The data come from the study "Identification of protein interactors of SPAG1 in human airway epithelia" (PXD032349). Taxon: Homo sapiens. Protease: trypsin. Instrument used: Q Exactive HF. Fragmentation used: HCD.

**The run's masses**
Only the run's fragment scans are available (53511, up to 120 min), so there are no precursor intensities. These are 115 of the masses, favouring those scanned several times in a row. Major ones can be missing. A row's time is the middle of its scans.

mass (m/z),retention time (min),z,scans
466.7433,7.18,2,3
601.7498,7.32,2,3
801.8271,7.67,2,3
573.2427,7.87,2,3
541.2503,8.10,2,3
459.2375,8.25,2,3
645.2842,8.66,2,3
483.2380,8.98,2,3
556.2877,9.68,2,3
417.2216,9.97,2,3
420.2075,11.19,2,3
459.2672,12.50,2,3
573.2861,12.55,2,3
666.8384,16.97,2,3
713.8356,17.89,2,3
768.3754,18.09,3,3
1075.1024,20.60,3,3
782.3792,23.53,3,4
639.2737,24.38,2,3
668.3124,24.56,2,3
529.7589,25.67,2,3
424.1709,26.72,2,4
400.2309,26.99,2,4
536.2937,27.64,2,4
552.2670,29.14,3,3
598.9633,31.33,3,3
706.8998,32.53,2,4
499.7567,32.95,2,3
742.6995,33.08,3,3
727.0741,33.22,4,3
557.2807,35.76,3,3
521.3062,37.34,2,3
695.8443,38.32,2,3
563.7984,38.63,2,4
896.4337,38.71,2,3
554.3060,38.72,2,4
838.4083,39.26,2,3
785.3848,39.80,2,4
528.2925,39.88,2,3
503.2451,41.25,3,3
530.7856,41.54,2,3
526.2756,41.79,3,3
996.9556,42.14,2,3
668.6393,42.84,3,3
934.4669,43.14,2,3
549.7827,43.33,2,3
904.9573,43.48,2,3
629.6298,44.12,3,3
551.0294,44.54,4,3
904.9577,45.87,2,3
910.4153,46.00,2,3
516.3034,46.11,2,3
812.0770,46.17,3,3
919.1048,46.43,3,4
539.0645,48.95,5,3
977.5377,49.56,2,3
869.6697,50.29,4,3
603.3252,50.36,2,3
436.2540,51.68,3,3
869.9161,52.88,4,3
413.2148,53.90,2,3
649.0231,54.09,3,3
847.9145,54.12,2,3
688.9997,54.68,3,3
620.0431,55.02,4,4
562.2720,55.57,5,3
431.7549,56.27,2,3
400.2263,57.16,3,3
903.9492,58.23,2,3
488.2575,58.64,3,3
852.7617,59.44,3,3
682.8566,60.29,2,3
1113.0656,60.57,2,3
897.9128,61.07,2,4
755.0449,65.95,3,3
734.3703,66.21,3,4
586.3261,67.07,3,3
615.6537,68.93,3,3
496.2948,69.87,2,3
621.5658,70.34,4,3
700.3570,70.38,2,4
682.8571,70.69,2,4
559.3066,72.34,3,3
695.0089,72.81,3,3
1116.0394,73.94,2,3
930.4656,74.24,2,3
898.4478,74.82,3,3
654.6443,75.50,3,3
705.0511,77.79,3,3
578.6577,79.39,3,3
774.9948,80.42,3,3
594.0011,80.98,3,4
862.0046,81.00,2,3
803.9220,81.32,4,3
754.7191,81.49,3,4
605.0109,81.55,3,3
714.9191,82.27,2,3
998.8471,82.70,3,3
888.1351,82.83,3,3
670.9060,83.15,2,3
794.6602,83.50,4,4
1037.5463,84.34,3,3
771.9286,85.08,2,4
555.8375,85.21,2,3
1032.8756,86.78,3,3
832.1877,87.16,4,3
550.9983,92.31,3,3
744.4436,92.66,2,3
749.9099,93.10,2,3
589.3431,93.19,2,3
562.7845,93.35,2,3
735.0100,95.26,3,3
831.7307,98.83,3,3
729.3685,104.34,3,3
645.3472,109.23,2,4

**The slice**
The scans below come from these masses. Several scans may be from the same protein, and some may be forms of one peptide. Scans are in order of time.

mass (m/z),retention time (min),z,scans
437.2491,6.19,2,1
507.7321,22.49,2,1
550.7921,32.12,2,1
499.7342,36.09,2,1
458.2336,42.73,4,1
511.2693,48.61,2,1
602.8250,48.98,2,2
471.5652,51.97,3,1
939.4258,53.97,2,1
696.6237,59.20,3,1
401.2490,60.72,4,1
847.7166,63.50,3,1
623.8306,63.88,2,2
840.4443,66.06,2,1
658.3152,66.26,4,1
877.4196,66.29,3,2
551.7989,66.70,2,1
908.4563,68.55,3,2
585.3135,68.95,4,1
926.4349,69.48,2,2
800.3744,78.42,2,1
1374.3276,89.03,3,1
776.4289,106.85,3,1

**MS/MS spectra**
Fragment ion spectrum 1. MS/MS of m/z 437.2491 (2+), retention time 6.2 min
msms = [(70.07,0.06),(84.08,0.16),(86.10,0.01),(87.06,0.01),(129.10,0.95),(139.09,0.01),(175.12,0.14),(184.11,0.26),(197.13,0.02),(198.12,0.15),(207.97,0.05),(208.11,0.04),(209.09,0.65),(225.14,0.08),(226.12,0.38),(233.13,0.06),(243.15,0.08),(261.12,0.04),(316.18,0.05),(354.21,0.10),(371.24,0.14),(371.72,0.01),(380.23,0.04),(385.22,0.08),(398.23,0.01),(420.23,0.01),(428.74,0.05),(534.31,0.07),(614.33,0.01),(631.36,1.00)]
Peaks accounted for: y5 at 631.36, b2-NH3 at 226.12, immonium K-NH3 at 84.08, y1 at 175.12, y3 at 371.24, y3-NH3 at 354.21, b2 at 243.15, b2-H2O at 225.14, y4 at 534.31, internal-PY-CO at 233.13, immonium P at 70.07, y5 2+ at 316.18, prec-NH3 2+ at 428.74, y6 2+ at 380.23, internal-PY at 261.12, internal-PV at 197.13, y6-NH3 2+ at 371.72, y5-NH3 at 614.33, a1 at 87.06
Candidates, best first:
1) NKPYPVR (0.90)

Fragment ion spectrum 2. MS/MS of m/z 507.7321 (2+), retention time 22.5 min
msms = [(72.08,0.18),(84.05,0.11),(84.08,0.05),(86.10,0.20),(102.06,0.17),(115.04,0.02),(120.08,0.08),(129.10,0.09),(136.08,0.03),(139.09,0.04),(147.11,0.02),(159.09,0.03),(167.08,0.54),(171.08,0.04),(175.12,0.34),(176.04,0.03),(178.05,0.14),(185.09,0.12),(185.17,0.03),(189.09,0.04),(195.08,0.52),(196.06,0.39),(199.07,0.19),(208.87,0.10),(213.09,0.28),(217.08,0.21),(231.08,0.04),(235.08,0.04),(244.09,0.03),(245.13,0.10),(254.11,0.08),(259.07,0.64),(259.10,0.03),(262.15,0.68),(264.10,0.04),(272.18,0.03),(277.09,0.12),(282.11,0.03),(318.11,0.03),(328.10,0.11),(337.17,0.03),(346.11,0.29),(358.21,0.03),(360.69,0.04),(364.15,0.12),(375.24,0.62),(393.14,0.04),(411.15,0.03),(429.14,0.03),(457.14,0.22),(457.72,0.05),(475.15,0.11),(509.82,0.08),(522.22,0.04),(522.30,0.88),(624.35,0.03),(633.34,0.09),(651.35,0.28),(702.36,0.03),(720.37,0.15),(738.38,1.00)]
Peaks accounted for: y6 at 738.38, y4 at 522.30, y2 at 262.15, b2-H2O at 259.07, y3 at 375.24, y1 at 175.12, b3-H2O at 346.11, b2-CH4SO at 213.09, y5 at 651.35, internal-SE at 217.08, immonium L/I at 86.10, internal-SE-H2O at 199.07, a1 at 102.06, y6-H2O at 720.37, b2 at 277.09, internal-SEF at 364.15, immonium E-H2O at 84.05, b4-H2O at 475.15, y2-NH3 at 245.13, y5-H2O at 633.34, immonium F at 120.08, internal-SE-CO at 189.09, y6-H2O 2+ at 360.69, internal-M(ox)S at 235.08, y3-NH3 at 358.21
Candidates, best first:
1) EM(ox)SEFLSR (0.99)
From: Unconventional myosin-VI (MYO6, Q9UM54)

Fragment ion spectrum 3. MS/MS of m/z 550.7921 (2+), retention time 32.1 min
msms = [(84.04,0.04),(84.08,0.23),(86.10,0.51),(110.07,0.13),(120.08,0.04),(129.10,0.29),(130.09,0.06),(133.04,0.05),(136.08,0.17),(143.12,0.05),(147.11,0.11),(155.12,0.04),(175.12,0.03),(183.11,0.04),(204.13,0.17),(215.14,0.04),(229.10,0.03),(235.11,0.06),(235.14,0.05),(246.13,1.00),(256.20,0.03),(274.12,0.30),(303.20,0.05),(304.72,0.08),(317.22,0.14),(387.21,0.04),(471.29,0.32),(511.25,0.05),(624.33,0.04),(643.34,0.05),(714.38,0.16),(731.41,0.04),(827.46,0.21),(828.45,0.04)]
Peaks accounted for: a2 at 246.13, immonium L/I at 86.10, y5 at 471.29, b2 at 274.12, y1-H2O at 129.10, immonium K-NH3 at 84.08, y9 at 827.46, y2 at 204.13, y8 at 714.38, y1 at 147.11, y1-NH3 at 130.09, y7 at 643.34, a1 at 133.04, y3 at 303.20, b3 at 387.21
Candidates, best first:
1) C(cam)ILAGDPAVGK (0.99)
From: Intraflagellar transport protein 27 homolog (IFT27, Q9BW83)

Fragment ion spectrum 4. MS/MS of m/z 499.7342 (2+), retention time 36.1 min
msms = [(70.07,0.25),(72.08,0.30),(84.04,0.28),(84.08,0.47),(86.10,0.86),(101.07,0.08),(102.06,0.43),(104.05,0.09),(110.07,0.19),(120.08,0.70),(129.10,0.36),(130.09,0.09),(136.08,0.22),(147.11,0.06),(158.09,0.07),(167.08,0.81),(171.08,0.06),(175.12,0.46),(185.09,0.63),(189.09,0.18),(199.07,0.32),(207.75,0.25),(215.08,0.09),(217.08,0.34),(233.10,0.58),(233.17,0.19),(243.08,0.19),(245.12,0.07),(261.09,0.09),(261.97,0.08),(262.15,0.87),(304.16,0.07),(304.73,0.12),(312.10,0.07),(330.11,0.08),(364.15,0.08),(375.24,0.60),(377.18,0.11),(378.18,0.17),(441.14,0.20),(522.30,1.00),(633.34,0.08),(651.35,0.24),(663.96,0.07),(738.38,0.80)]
Relative to scan 2, the neutral mass is about 16.00 Da lighter. Recurring here: scan 2's y1, y2, y3, y4, y5 and y6. Shifted by that mass: that scan's b2 to 261.09.
Peaks accounted for: y4 at 522.30, y2 at 262.15, immonium L/I at 86.10, y6 at 738.38, immonium F at 120.08, y3 at 375.24, a2 at 233.10, y1 at 175.12, a1 at 102.06, internal-SE at 217.08, internal-SE-H2O at 199.07, immonium E-H2O at 84.04, y5 at 651.35, b2-H2O at 243.08, internal-SE-CO at 189.09, immonium M at 104.05, b2 at 261.09, b3-H2O at 330.11, internal-SEF at 364.15, y5-H2O at 633.34, y2-NH3 at 245.12, y1-NH3 at 158.09
Candidates, best first:
1) EMSEFLSR (0.99)
From: Unconventional myosin-VI (MYO6, Q9UM54)

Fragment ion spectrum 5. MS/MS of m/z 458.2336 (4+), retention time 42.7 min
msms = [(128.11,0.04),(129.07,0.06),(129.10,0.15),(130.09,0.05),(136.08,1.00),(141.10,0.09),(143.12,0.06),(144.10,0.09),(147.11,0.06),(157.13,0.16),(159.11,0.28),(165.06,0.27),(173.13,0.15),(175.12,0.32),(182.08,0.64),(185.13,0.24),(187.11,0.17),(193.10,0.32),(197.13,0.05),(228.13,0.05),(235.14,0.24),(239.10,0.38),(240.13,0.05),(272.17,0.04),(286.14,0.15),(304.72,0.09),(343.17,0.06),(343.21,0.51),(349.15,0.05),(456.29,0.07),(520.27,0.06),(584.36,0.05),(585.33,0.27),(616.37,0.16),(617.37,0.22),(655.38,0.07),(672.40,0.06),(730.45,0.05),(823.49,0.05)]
Peaks accounted for: immonium Y at 136.08, y3 at 343.21, y1 at 175.12, a2 at 159.11, b2 at 187.11, y4 at 456.29, y6 at 655.38, internal-PAA at 240.13, y8 at 823.49, y5 at 584.36
Candidates, best first:
1) SVTDYAQQNPAAQIPAR (0.90)
From: a variant or close relative of Unconventional myosin-VI (MYO6, Q9UM54)

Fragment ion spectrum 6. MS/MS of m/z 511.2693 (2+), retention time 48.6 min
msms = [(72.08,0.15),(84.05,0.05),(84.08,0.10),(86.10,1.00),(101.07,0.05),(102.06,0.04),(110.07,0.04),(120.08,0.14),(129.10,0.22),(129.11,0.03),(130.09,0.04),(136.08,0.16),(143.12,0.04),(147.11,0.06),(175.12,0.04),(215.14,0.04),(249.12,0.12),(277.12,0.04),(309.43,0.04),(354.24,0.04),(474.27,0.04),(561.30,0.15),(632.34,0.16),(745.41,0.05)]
Peaks accounted for: immonium L/I at 86.10, y6 at 632.34, y5 at 561.30, immonium F at 120.08, a2 at 249.12, immonium E-H2O at 84.05, y7 at 745.41, a1 at 102.06, b2 at 277.12, y1 at 175.12, y4 at 474.27, immonium R at 129.11
Candidates, best first:
1) EFLASLEGR (0.98)
From: Outer dynein arm-docking complex subunit 3 (ODAD3, A5D8V7)

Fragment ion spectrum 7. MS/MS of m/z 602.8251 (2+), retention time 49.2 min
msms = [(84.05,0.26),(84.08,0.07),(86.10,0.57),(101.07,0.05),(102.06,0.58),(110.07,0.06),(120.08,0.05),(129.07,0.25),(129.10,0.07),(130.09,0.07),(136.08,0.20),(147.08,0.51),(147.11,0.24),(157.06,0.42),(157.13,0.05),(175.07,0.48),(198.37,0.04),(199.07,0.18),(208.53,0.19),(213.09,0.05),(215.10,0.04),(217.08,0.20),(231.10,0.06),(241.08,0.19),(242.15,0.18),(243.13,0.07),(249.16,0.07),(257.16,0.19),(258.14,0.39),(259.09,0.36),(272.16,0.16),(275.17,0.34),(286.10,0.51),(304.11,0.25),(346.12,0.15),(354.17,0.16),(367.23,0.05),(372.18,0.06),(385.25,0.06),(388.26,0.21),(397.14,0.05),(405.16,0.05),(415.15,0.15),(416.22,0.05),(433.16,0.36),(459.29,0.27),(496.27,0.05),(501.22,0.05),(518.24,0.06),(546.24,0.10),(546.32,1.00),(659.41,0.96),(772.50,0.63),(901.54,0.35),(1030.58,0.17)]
Peaks accounted for: y5 at 546.32, y6 at 659.41, y7 at 772.50, immonium E at 102.06, immonium L/I at 86.10, b3-H2O at 286.10, a2 at 147.08, b2 at 175.07, b2-H2O at 157.06, y2-NH3 at 258.14, b4 at 433.16, internal-EE at 259.09, y8 at 901.54, y2 at 275.17, y4 at 459.29, immonium E-H2O at 84.05, b3 at 304.11, y1 at 147.11, y3 at 388.26, internal-SE at 217.08, internal-EE-H2O at 241.08, y2-H2O at 257.16, internal-SE-H2O at 199.07, internal-LQ at 242.15, y9 at 1030.58, internal-LSA at 272.16, internal-EEL-H2O at 354.17, b4-H2O at 415.15, internal-SEE at 346.12, b5 at 546.24, internal-EL at 243.13, immonium K-NH3 at 84.08, y1-NH3 at 130.09, y1-H2O at 129.10, internal-EEL at 372.18, a5 at 518.24, internal-LLSA at 385.25, internal-EE-CO at 231.10, immonium Q at 101.07, a4 at 405.16
Candidates, best first:
1) SSEELLSALQK (0.99)
From: Unconventional myosin-VI (MYO6, Q9UM54)

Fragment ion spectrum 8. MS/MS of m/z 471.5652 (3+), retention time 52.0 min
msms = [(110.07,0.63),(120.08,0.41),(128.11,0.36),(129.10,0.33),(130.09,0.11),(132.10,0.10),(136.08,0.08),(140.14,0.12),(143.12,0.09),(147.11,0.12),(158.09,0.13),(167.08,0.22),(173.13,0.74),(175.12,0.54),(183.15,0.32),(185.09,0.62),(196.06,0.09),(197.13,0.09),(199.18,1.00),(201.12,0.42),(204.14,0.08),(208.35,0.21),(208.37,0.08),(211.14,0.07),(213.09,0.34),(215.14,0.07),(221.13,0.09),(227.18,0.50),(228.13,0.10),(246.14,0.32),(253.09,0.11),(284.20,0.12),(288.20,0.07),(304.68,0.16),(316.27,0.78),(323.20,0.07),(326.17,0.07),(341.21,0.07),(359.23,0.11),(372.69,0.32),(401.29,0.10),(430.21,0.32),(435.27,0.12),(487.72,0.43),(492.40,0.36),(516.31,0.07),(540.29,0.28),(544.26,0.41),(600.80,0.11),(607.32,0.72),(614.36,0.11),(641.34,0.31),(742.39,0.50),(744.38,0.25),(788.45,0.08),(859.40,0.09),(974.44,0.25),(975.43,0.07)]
Peaks accounted for: y5 at 607.32, immonium H at 110.07, a2 at 185.09, y1 at 175.12, y8 2+ at 487.72, y9 2+ at 544.26, immonium F at 120.08, b2 at 213.09, y6 2+ at 372.69, y7 2+ at 430.21, y6 at 744.38, y8 at 974.44, y1-NH3 at 158.09, y3 at 435.27, y10 2+ at 600.80, y7 at 859.40, b3 at 326.17, y2 at 288.20
Candidates, best first:
1) DPLLDDHGDFIR (0.99)
From: Unconventional myosin-VI (MYO6, Q9UM54)

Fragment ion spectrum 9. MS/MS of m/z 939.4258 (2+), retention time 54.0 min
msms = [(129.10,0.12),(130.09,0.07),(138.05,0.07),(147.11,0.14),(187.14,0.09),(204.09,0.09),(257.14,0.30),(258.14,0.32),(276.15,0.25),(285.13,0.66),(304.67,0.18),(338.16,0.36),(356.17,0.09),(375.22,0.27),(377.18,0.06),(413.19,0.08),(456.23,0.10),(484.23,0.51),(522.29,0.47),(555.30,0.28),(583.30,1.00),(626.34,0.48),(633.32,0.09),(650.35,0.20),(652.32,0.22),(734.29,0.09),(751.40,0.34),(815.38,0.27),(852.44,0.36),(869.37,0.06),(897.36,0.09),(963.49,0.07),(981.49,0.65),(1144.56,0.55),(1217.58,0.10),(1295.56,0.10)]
Peaks accounted for: b6 at 583.30, b2 at 285.13, y8 at 981.49, y9 at 1144.56, b5 at 484.23, y4 at 522.29, y7 at 852.44, b3-H2O at 338.16, y6 at 751.40, y2-H2O at 258.14, a2 at 257.14, a6 at 555.30, y3 at 375.22, y2 at 276.15, y5 at 650.35, y1 at 147.11, y1-H2O at 129.10, a5 at 456.23, y10 at 1295.56, y5-NH3 at 633.32, b8 at 897.36, b3 at 356.17, b7 at 734.29, b4 at 413.19, y8-H2O at 963.49, y1-NH3 at 130.09
Candidates, best first:
1) HFAGAVC(triox)YETTQFVEK (0.90)
From: Unconventional myosin-VI (MYO6, Q9UM54)

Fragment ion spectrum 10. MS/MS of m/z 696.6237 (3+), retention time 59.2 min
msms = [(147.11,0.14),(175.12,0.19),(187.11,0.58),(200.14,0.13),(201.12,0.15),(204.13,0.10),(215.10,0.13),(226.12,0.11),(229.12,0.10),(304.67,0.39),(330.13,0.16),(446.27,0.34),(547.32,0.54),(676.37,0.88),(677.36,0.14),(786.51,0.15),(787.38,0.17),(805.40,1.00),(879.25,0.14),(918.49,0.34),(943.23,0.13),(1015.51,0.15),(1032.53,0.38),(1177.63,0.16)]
Peaks accounted for: y7 at 805.40, y6 at 676.37, y5 at 547.32, y9 at 1032.53, y8 at 918.49, y4 at 446.27, y1 at 175.12, y7-H2O at 787.38, y9-NH3 at 1015.51, b7-CH4SO at 879.25
Candidates, best first:
1) DDM(ox)EM(ox)C(cam)ELNLEETGLTR (0.99)
From: Unconventional myosin-VI (MYO6, Q9UM54)

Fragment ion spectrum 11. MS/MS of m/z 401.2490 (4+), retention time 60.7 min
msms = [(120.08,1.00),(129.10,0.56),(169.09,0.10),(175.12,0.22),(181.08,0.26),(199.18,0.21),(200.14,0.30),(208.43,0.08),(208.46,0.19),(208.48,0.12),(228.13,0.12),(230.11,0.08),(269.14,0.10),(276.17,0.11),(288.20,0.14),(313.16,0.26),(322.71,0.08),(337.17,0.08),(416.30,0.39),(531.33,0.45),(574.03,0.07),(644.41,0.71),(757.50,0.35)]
Peaks accounted for: immonium F at 120.08, y5 at 644.41, y4 at 531.33, y3 at 416.30, y6 at 757.50, y3-NH3 2+ at 200.14, y1 at 175.12, y2 at 288.20, internal-LN at 228.13, b2 at 276.17, internal-TQ at 230.11, y5 2+ at 322.71
Candidates, best first:
1) FKTQLNLLLDKLR (0.99)
From: Unconventional myosin-VI (MYO6, Q9UM54)

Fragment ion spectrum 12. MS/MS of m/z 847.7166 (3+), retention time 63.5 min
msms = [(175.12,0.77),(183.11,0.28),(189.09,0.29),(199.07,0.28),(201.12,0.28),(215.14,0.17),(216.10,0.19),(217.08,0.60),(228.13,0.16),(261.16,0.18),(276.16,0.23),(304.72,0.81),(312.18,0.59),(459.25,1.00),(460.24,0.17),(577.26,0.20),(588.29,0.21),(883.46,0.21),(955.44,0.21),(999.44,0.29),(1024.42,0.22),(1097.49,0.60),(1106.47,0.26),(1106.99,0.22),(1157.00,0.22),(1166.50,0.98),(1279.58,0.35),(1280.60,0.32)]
Peaks accounted for: y3 at 459.25, y9 at 1166.50, y1 at 175.12, y18-H2O 2+ at 1097.49, b2 at 217.08, y2 at 312.18, y10 at 1279.58, a2 at 189.09, b2-H2O at 199.07, y7 at 1024.42, y4 at 588.29, y15 2+ at 955.44, internal-NT at 216.10, internal-TI at 215.14, internal-IN at 228.13
Candidates, best first:
1) DTINTSC(cam)DIELLAAC(triox)REEFHR (0.80)
From: Unconventional myosin-VI (MYO6, Q9UM54), if the peptide is right

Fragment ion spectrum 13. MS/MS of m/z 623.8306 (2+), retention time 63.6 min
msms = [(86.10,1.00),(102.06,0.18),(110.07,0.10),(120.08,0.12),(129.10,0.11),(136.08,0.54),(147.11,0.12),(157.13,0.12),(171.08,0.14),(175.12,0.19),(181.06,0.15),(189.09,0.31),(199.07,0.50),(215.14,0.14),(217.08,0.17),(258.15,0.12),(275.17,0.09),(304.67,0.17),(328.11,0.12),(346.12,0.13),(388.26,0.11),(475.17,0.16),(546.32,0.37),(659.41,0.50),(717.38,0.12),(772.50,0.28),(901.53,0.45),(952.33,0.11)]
Compared with scan 7, this peptide measures about 42.01 Da heavier. Shared peaks include that scan's y1, y2, y3, y5, y6, y7 and y8. Shifted by that mass: scan 7's b2 to 217.08, b3 to 346.12, b4 to 475.17.
Peaks accounted for: immonium L/I at 86.10, y6 at 659.41, b2-H2O at 199.07, y8 at 901.53, y5 at 546.32, a2 at 189.09, y7 at 772.50, a1 at 102.06, b2 at 217.08, b4 at 475.17, b3 at 346.12, b3-H2O at 328.11, y1 at 147.11, y2-NH3 at 258.15, y3 at 388.26, y1-H2O at 129.10, y2 at 275.17
Candidates, best first:
1) (ac)-SSEELLSALQK (0.90)
From: Unconventional myosin-VI (MYO6, Q9UM54)

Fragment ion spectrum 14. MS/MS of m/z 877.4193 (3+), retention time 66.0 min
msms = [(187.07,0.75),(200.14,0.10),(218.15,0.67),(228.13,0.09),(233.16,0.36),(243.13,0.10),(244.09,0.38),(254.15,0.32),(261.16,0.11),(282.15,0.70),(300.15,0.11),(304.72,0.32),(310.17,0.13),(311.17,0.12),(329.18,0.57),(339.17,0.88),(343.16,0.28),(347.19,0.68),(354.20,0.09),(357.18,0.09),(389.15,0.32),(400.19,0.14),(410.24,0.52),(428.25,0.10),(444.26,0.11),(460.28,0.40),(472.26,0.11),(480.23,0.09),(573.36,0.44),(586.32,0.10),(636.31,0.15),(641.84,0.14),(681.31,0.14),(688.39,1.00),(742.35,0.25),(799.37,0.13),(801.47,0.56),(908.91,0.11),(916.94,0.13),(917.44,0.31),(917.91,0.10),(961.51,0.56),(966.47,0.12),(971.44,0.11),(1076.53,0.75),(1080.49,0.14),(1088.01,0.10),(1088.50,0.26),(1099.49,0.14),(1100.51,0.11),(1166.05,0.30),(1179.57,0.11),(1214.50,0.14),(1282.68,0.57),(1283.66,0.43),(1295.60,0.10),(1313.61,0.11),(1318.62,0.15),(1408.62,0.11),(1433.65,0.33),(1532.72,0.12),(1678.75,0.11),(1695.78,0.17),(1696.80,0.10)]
Peaks accounted for: y6 at 688.39, b4-H2O at 339.17, y9 at 1076.53, b2 at 187.07, b3-H2O at 282.15, y3 at 347.19, y2 at 218.15, y3-H2O at 329.18, y7 at 801.47, y8 at 961.51, y5 at 573.36, y4 at 460.28, internal-NE at 244.09, y12 at 1433.65, internal-DC(cam)I at 389.15, b9-H2O at 917.44, y20 2+ at 1166.05, internal-VNE at 343.16, y18 2+ isotope at 1088.50, y14 at 1695.78, y11 at 1318.62, b7-H2O at 681.31, y15 2+ at 916.94, y13 at 1532.72, y16 2+ at 966.47, b11-H2O at 1179.57, b3 at 300.15, y14-NH3 at 1678.75, y8-H2O 2+ at 472.26, y18 2+ at 1088.01, b12-NH3 at 1295.60, y2-H2O at 200.14, internal-IE at 243.13, b4 at 357.18, internal-GLG at 228.13
Candidates, best first:
1) EGLGVNEVHYVDNQDC(cam)IDLIEAK (0.99)
From: Unconventional myosin-VI (MYO6, Q9UM54)

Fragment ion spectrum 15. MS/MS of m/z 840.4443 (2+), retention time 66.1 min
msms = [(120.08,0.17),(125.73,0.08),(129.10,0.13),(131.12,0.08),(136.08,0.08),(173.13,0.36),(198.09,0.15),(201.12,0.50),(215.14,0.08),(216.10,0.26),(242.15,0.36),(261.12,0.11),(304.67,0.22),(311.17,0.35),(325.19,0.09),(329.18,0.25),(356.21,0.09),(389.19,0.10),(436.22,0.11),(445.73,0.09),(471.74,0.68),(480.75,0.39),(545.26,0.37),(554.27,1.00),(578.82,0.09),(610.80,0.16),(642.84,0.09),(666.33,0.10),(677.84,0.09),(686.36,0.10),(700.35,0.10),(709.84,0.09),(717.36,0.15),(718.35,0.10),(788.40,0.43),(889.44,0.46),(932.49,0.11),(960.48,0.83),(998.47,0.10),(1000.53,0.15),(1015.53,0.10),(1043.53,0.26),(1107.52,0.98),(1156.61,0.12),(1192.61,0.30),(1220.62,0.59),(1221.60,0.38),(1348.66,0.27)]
Peaks accounted for: b10 2+ at 554.27, b10 at 1107.52, b9 at 960.48, b9-H2O 2+ at 471.74, b11 at 1220.62, internal-SL at 201.12, b8 at 889.44, b7 at 788.40, b9 2+ at 480.75, b10-H2O 2+ at 545.26, internal-LQ at 242.15, internal-SL-CO at 173.13, internal-LQS-H2O at 311.17, a11 at 1192.61, b12 at 1348.66, internal-QS at 216.10, internal-LQS at 329.18, b11 2+ at 610.80, internal-QS-H2O at 198.09, b6 at 717.36, b11-CH4SO at 1156.61, a9 at 932.49, internal-M(ox)L at 261.12, b4-NH3 at 436.22, internal-M(ox)LQ at 389.19, b12-NH3 2+ at 666.33, b13 2+ at 718.35, b3 at 356.21, b13-NH3 2+ at 709.84, immonium Y at 136.08
Candidates, best first:
1) QARPTYATAM(ox)LQSLL (0.99)
From: Unconventional myosin-VI (MYO6, Q9UM54)

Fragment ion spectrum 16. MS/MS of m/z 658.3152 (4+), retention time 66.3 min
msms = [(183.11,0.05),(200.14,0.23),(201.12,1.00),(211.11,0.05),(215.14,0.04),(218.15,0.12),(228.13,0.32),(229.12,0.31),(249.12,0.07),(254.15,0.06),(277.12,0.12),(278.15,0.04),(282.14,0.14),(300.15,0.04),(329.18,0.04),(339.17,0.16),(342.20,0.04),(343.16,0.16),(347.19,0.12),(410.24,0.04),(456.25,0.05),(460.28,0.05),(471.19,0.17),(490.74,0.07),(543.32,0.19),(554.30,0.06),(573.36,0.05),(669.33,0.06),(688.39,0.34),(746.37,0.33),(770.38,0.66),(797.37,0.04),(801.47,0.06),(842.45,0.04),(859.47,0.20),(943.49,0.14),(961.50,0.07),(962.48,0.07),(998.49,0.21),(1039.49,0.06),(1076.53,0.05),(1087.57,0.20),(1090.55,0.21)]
The same neutral mass as scan 14, at another charge and at about the same time. The peaks in common include scan 14's y2, y3, y4, y5, y6, y7, y8 and y9.
Peaks accounted for: y2-NH3 at 201.12, y6 at 688.39, internal-GLG at 228.13, y2-H2O at 200.14, internal-VNE at 343.16, b4-H2O at 339.17, y8-H2O at 943.49, b3-H2O at 282.14, y3 at 347.19, y2 at 218.15, y8 at 961.50, y7 at 801.47, y4 at 460.28, y5 at 573.36, b5 at 456.25, y9 at 1076.53, y3-H2O at 329.18, b3 at 300.15, internal-IDL at 342.20
Candidates, best first:
1) EGLGVNEVHYVDNQDC(cam)IDLIEAK (0.90)
From: Unconventional myosin-VI (MYO6, Q9UM54)

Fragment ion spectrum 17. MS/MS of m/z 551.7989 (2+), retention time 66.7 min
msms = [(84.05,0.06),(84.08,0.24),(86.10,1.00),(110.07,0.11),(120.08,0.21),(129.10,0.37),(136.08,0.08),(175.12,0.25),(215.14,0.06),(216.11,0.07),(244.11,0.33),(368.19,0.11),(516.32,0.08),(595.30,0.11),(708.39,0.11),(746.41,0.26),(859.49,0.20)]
Peaks accounted for: immonium L/I at 86.10, b2 at 244.11, y6 at 746.41, y1 at 175.12, y7 at 859.49, y4 at 516.32, a2 at 216.11, internal-IT at 215.14, immonium E-H2O at 84.05
Candidates, best first:
1) GWITEDLIR (0.99)
From: Dynein axonemal assembly factor 11 (DNAAF11, Q86X45)

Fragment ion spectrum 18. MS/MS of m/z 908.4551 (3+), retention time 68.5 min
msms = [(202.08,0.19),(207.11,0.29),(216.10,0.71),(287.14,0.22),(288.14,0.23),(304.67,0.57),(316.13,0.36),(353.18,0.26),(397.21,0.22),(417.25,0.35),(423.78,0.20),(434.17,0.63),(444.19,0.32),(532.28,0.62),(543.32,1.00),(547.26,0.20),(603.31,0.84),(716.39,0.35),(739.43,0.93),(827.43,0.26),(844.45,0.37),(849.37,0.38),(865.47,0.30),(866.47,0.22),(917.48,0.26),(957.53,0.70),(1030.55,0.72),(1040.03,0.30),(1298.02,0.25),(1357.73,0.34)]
Peaks accounted for: y5 at 543.32, y7 at 739.43, b2 at 216.10, b4 at 434.17, y16 2+ at 865.47, b3 at 287.14, internal-PEVA at 397.21, b5 at 547.26
Candidates, best first:
1) NTAM(ox)LVC(cam)STPQFPHGVIDPVPEVAK (0.90)
From: Sphingosine-1-phosphate lyase 1 (SGPL1, O95470)

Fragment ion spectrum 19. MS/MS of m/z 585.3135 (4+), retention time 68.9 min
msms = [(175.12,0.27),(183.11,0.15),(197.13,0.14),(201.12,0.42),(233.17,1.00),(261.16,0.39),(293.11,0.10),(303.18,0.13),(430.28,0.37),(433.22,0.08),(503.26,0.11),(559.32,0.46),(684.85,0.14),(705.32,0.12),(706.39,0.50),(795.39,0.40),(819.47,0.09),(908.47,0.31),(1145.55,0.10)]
Peaks accounted for: a2 at 233.17, y6 at 706.39, y5 at 559.32, b2 at 261.16, y4 at 430.28, y1 at 175.12, y7 at 819.47
Candidates, best first:
1) FIETSAALHHNVQALFEGVVR (0.90)
From: GTP-binding protein RAD (RRAD, P55042)

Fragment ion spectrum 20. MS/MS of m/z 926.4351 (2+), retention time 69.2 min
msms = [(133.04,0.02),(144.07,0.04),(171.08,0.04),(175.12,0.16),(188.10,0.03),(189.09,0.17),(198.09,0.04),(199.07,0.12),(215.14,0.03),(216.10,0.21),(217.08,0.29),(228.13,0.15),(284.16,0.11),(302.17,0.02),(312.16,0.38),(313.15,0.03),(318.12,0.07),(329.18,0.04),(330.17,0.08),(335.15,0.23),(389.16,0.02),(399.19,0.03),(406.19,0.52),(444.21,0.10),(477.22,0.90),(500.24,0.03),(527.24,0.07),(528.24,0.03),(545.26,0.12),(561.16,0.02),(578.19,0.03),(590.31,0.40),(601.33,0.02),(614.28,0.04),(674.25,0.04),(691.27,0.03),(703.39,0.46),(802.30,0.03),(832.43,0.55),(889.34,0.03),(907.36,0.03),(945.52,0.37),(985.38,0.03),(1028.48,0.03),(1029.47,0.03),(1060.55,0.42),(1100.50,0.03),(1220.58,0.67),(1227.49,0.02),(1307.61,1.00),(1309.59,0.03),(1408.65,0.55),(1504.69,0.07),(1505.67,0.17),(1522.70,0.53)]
Peaks accounted for: y11 at 1307.61, y4 at 477.22, y10 at 1220.58, y12 at 1408.65, y7 at 832.43, y13 at 1522.70, y3 at 406.19, y6 at 703.39, y9 at 1060.55, y5 at 590.31, b3-H2O at 312.16, y8 at 945.52, b2 at 217.08, y2 at 335.15, internal-NT at 216.10, y13-NH3 at 1505.67, a2 at 189.09, y1 at 175.12, internal-IN at 228.13, b2-H2O at 199.07, b5 at 545.26, b4 at 444.21, b3 at 330.17, y2-NH3 at 318.12, b5-H2O at 527.24, y13-H2O at 1504.69, b6-H2O at 614.28, internal-NT-H2O at 198.09, internal-TIN at 329.18, b8-H2O at 889.34, internal-NT-CO at 188.10, internal-TI at 215.14, immonium C(cam) at 133.04, y3-NH3 at 389.16, a3 at 302.17
Candidates, best first:
1) DTINTSC(cam)DIELLAAC(cam)R (0.99)
From: Unconventional myosin-VI (MYO6, Q9UM54)

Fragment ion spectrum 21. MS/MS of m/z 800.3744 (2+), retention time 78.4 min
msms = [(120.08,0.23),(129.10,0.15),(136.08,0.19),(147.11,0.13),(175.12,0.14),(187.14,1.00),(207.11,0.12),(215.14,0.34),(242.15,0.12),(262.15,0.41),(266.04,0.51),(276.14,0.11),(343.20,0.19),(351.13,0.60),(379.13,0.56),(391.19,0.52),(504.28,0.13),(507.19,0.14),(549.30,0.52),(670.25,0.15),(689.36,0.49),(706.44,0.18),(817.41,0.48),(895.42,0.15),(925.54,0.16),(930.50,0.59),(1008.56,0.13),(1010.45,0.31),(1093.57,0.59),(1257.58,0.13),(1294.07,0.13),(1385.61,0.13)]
Peaks accounted for: a4 at 351.13, y9 at 1093.57, y8 at 930.50, b4 at 379.13, y3 at 391.19, b3 at 266.04, y6 at 689.36, y7 at 817.41, y2 at 262.15, immonium Y at 136.08, b6 at 670.25, y1 at 175.12, b5 at 507.19, y4 at 504.28, internal-IQ at 242.15
Candidates, best first:
1) C(triox)GGIQYLQNAIESR (0.85)
From: Unconventional myosin-VI (MYO6, Q9UM54)

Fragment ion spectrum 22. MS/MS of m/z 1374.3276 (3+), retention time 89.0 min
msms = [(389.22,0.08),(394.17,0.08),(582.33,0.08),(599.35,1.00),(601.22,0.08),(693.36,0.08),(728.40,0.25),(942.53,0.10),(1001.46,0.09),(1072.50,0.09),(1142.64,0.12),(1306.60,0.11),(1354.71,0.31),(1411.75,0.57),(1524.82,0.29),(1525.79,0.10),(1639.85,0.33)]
Peaks accounted for: y5 at 599.35, y13 at 1411.75, y15 at 1639.85, y12 at 1354.71, y14 at 1524.82, y6 at 728.40, y10 at 1142.64, b11 at 1306.60, y8 at 942.53, b8 at 1001.46, b9 at 1072.50, b5-H2O at 601.22, y5-NH3 at 582.33, y3 at 389.22
Candidates, best first:
1) (ac)-M(ox)EDGKPVWAPHPTDGFQM(ox)GNIVDIGPDSLTIEPLNQK (0.90)
From: Unconventional myosin-VI (MYO6, Q9UM54)

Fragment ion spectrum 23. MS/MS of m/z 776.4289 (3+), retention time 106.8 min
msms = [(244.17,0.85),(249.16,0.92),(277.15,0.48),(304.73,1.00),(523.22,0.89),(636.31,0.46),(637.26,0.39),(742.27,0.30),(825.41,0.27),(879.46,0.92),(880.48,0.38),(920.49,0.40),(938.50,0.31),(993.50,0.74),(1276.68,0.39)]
Peaks accounted for: a2 at 249.16, y7 at 879.46, internal-PYFD at 523.22, y2 at 244.17, y8 at 993.50, b2 at 277.15, internal-PYFDI at 636.31, b8-H2O at 920.49, y11 at 1276.68, b8 at 938.50, b7 at 825.41
Candidates, best first:
1) IYTYVANILIAVNPYFDIPK (0.90)
From: Unconventional myosin-VI (MYO6, Q9UM54)

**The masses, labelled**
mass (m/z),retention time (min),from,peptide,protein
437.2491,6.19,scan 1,NKPYPVR,-
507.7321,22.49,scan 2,EM(ox)SEFLSR,MYO6
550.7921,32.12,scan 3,C(cam)ILAGDPAVGK,IFT27
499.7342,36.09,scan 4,EMSEFLSR,MYO6
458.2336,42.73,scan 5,SVTDYAQQNPAAQIPAR,a variant or close relative of MYO6
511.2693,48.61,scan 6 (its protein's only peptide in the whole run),EFLASLEGR,ODAD3 (rests on one peptide)
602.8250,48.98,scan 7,SSEELLSALQK,MYO6
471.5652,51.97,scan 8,DPLLDDHGDFIR,MYO6
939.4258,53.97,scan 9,HFAGAVC(triox)YETTQFVEK,MYO6
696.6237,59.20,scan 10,DDM(ox)EM(ox)C(cam)ELNLEETGLTR,MYO6
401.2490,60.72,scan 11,FKTQLNLLLDKLR,MYO6
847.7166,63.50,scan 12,DTINTSC(cam)DIELLAAC(triox)REEFHR (uncertain),"MYO6, if the peptide is right"
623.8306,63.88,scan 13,(ac)-SSEELLSALQK,MYO6
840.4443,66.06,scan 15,QARPTYATAM(ox)LQSLL,MYO6
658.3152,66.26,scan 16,EGLGVNEVHYVDNQDC(cam)IDLIEAK,MYO6
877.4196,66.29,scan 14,EGLGVNEVHYVDNQDC(cam)IDLIEAK,MYO6
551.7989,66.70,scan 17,GWITEDLIR,DNAAF11
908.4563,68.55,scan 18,NTAM(ox)LVC(cam)STPQFPHGVIDPVPEVAK,SGPL1
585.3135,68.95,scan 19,FIETSAALHHNVQALFEGVVR,RRAD
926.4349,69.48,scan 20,DTINTSC(cam)DIELLAAC(cam)R,MYO6
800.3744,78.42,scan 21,C(triox)GGIQYLQNAIESR,MYO6
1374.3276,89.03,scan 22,(ac)-M(ox)EDGKPVWAPHPTDGFQM(ox)GNIVDIGPDSLTIEPLNQK,MYO6
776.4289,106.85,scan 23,IYTYVANILIAVNPYFDIPK,MYO6

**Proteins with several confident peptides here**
- Scans 2, 4, 5, 7, 8, 9, 10, 11, 13, 14, 15, 16, 20, 21, 22 and 23: 13 peptides of Unconventional myosin-VI (MYO6, Q9UM54) or of its close relatives. Scan 12 may belong here too.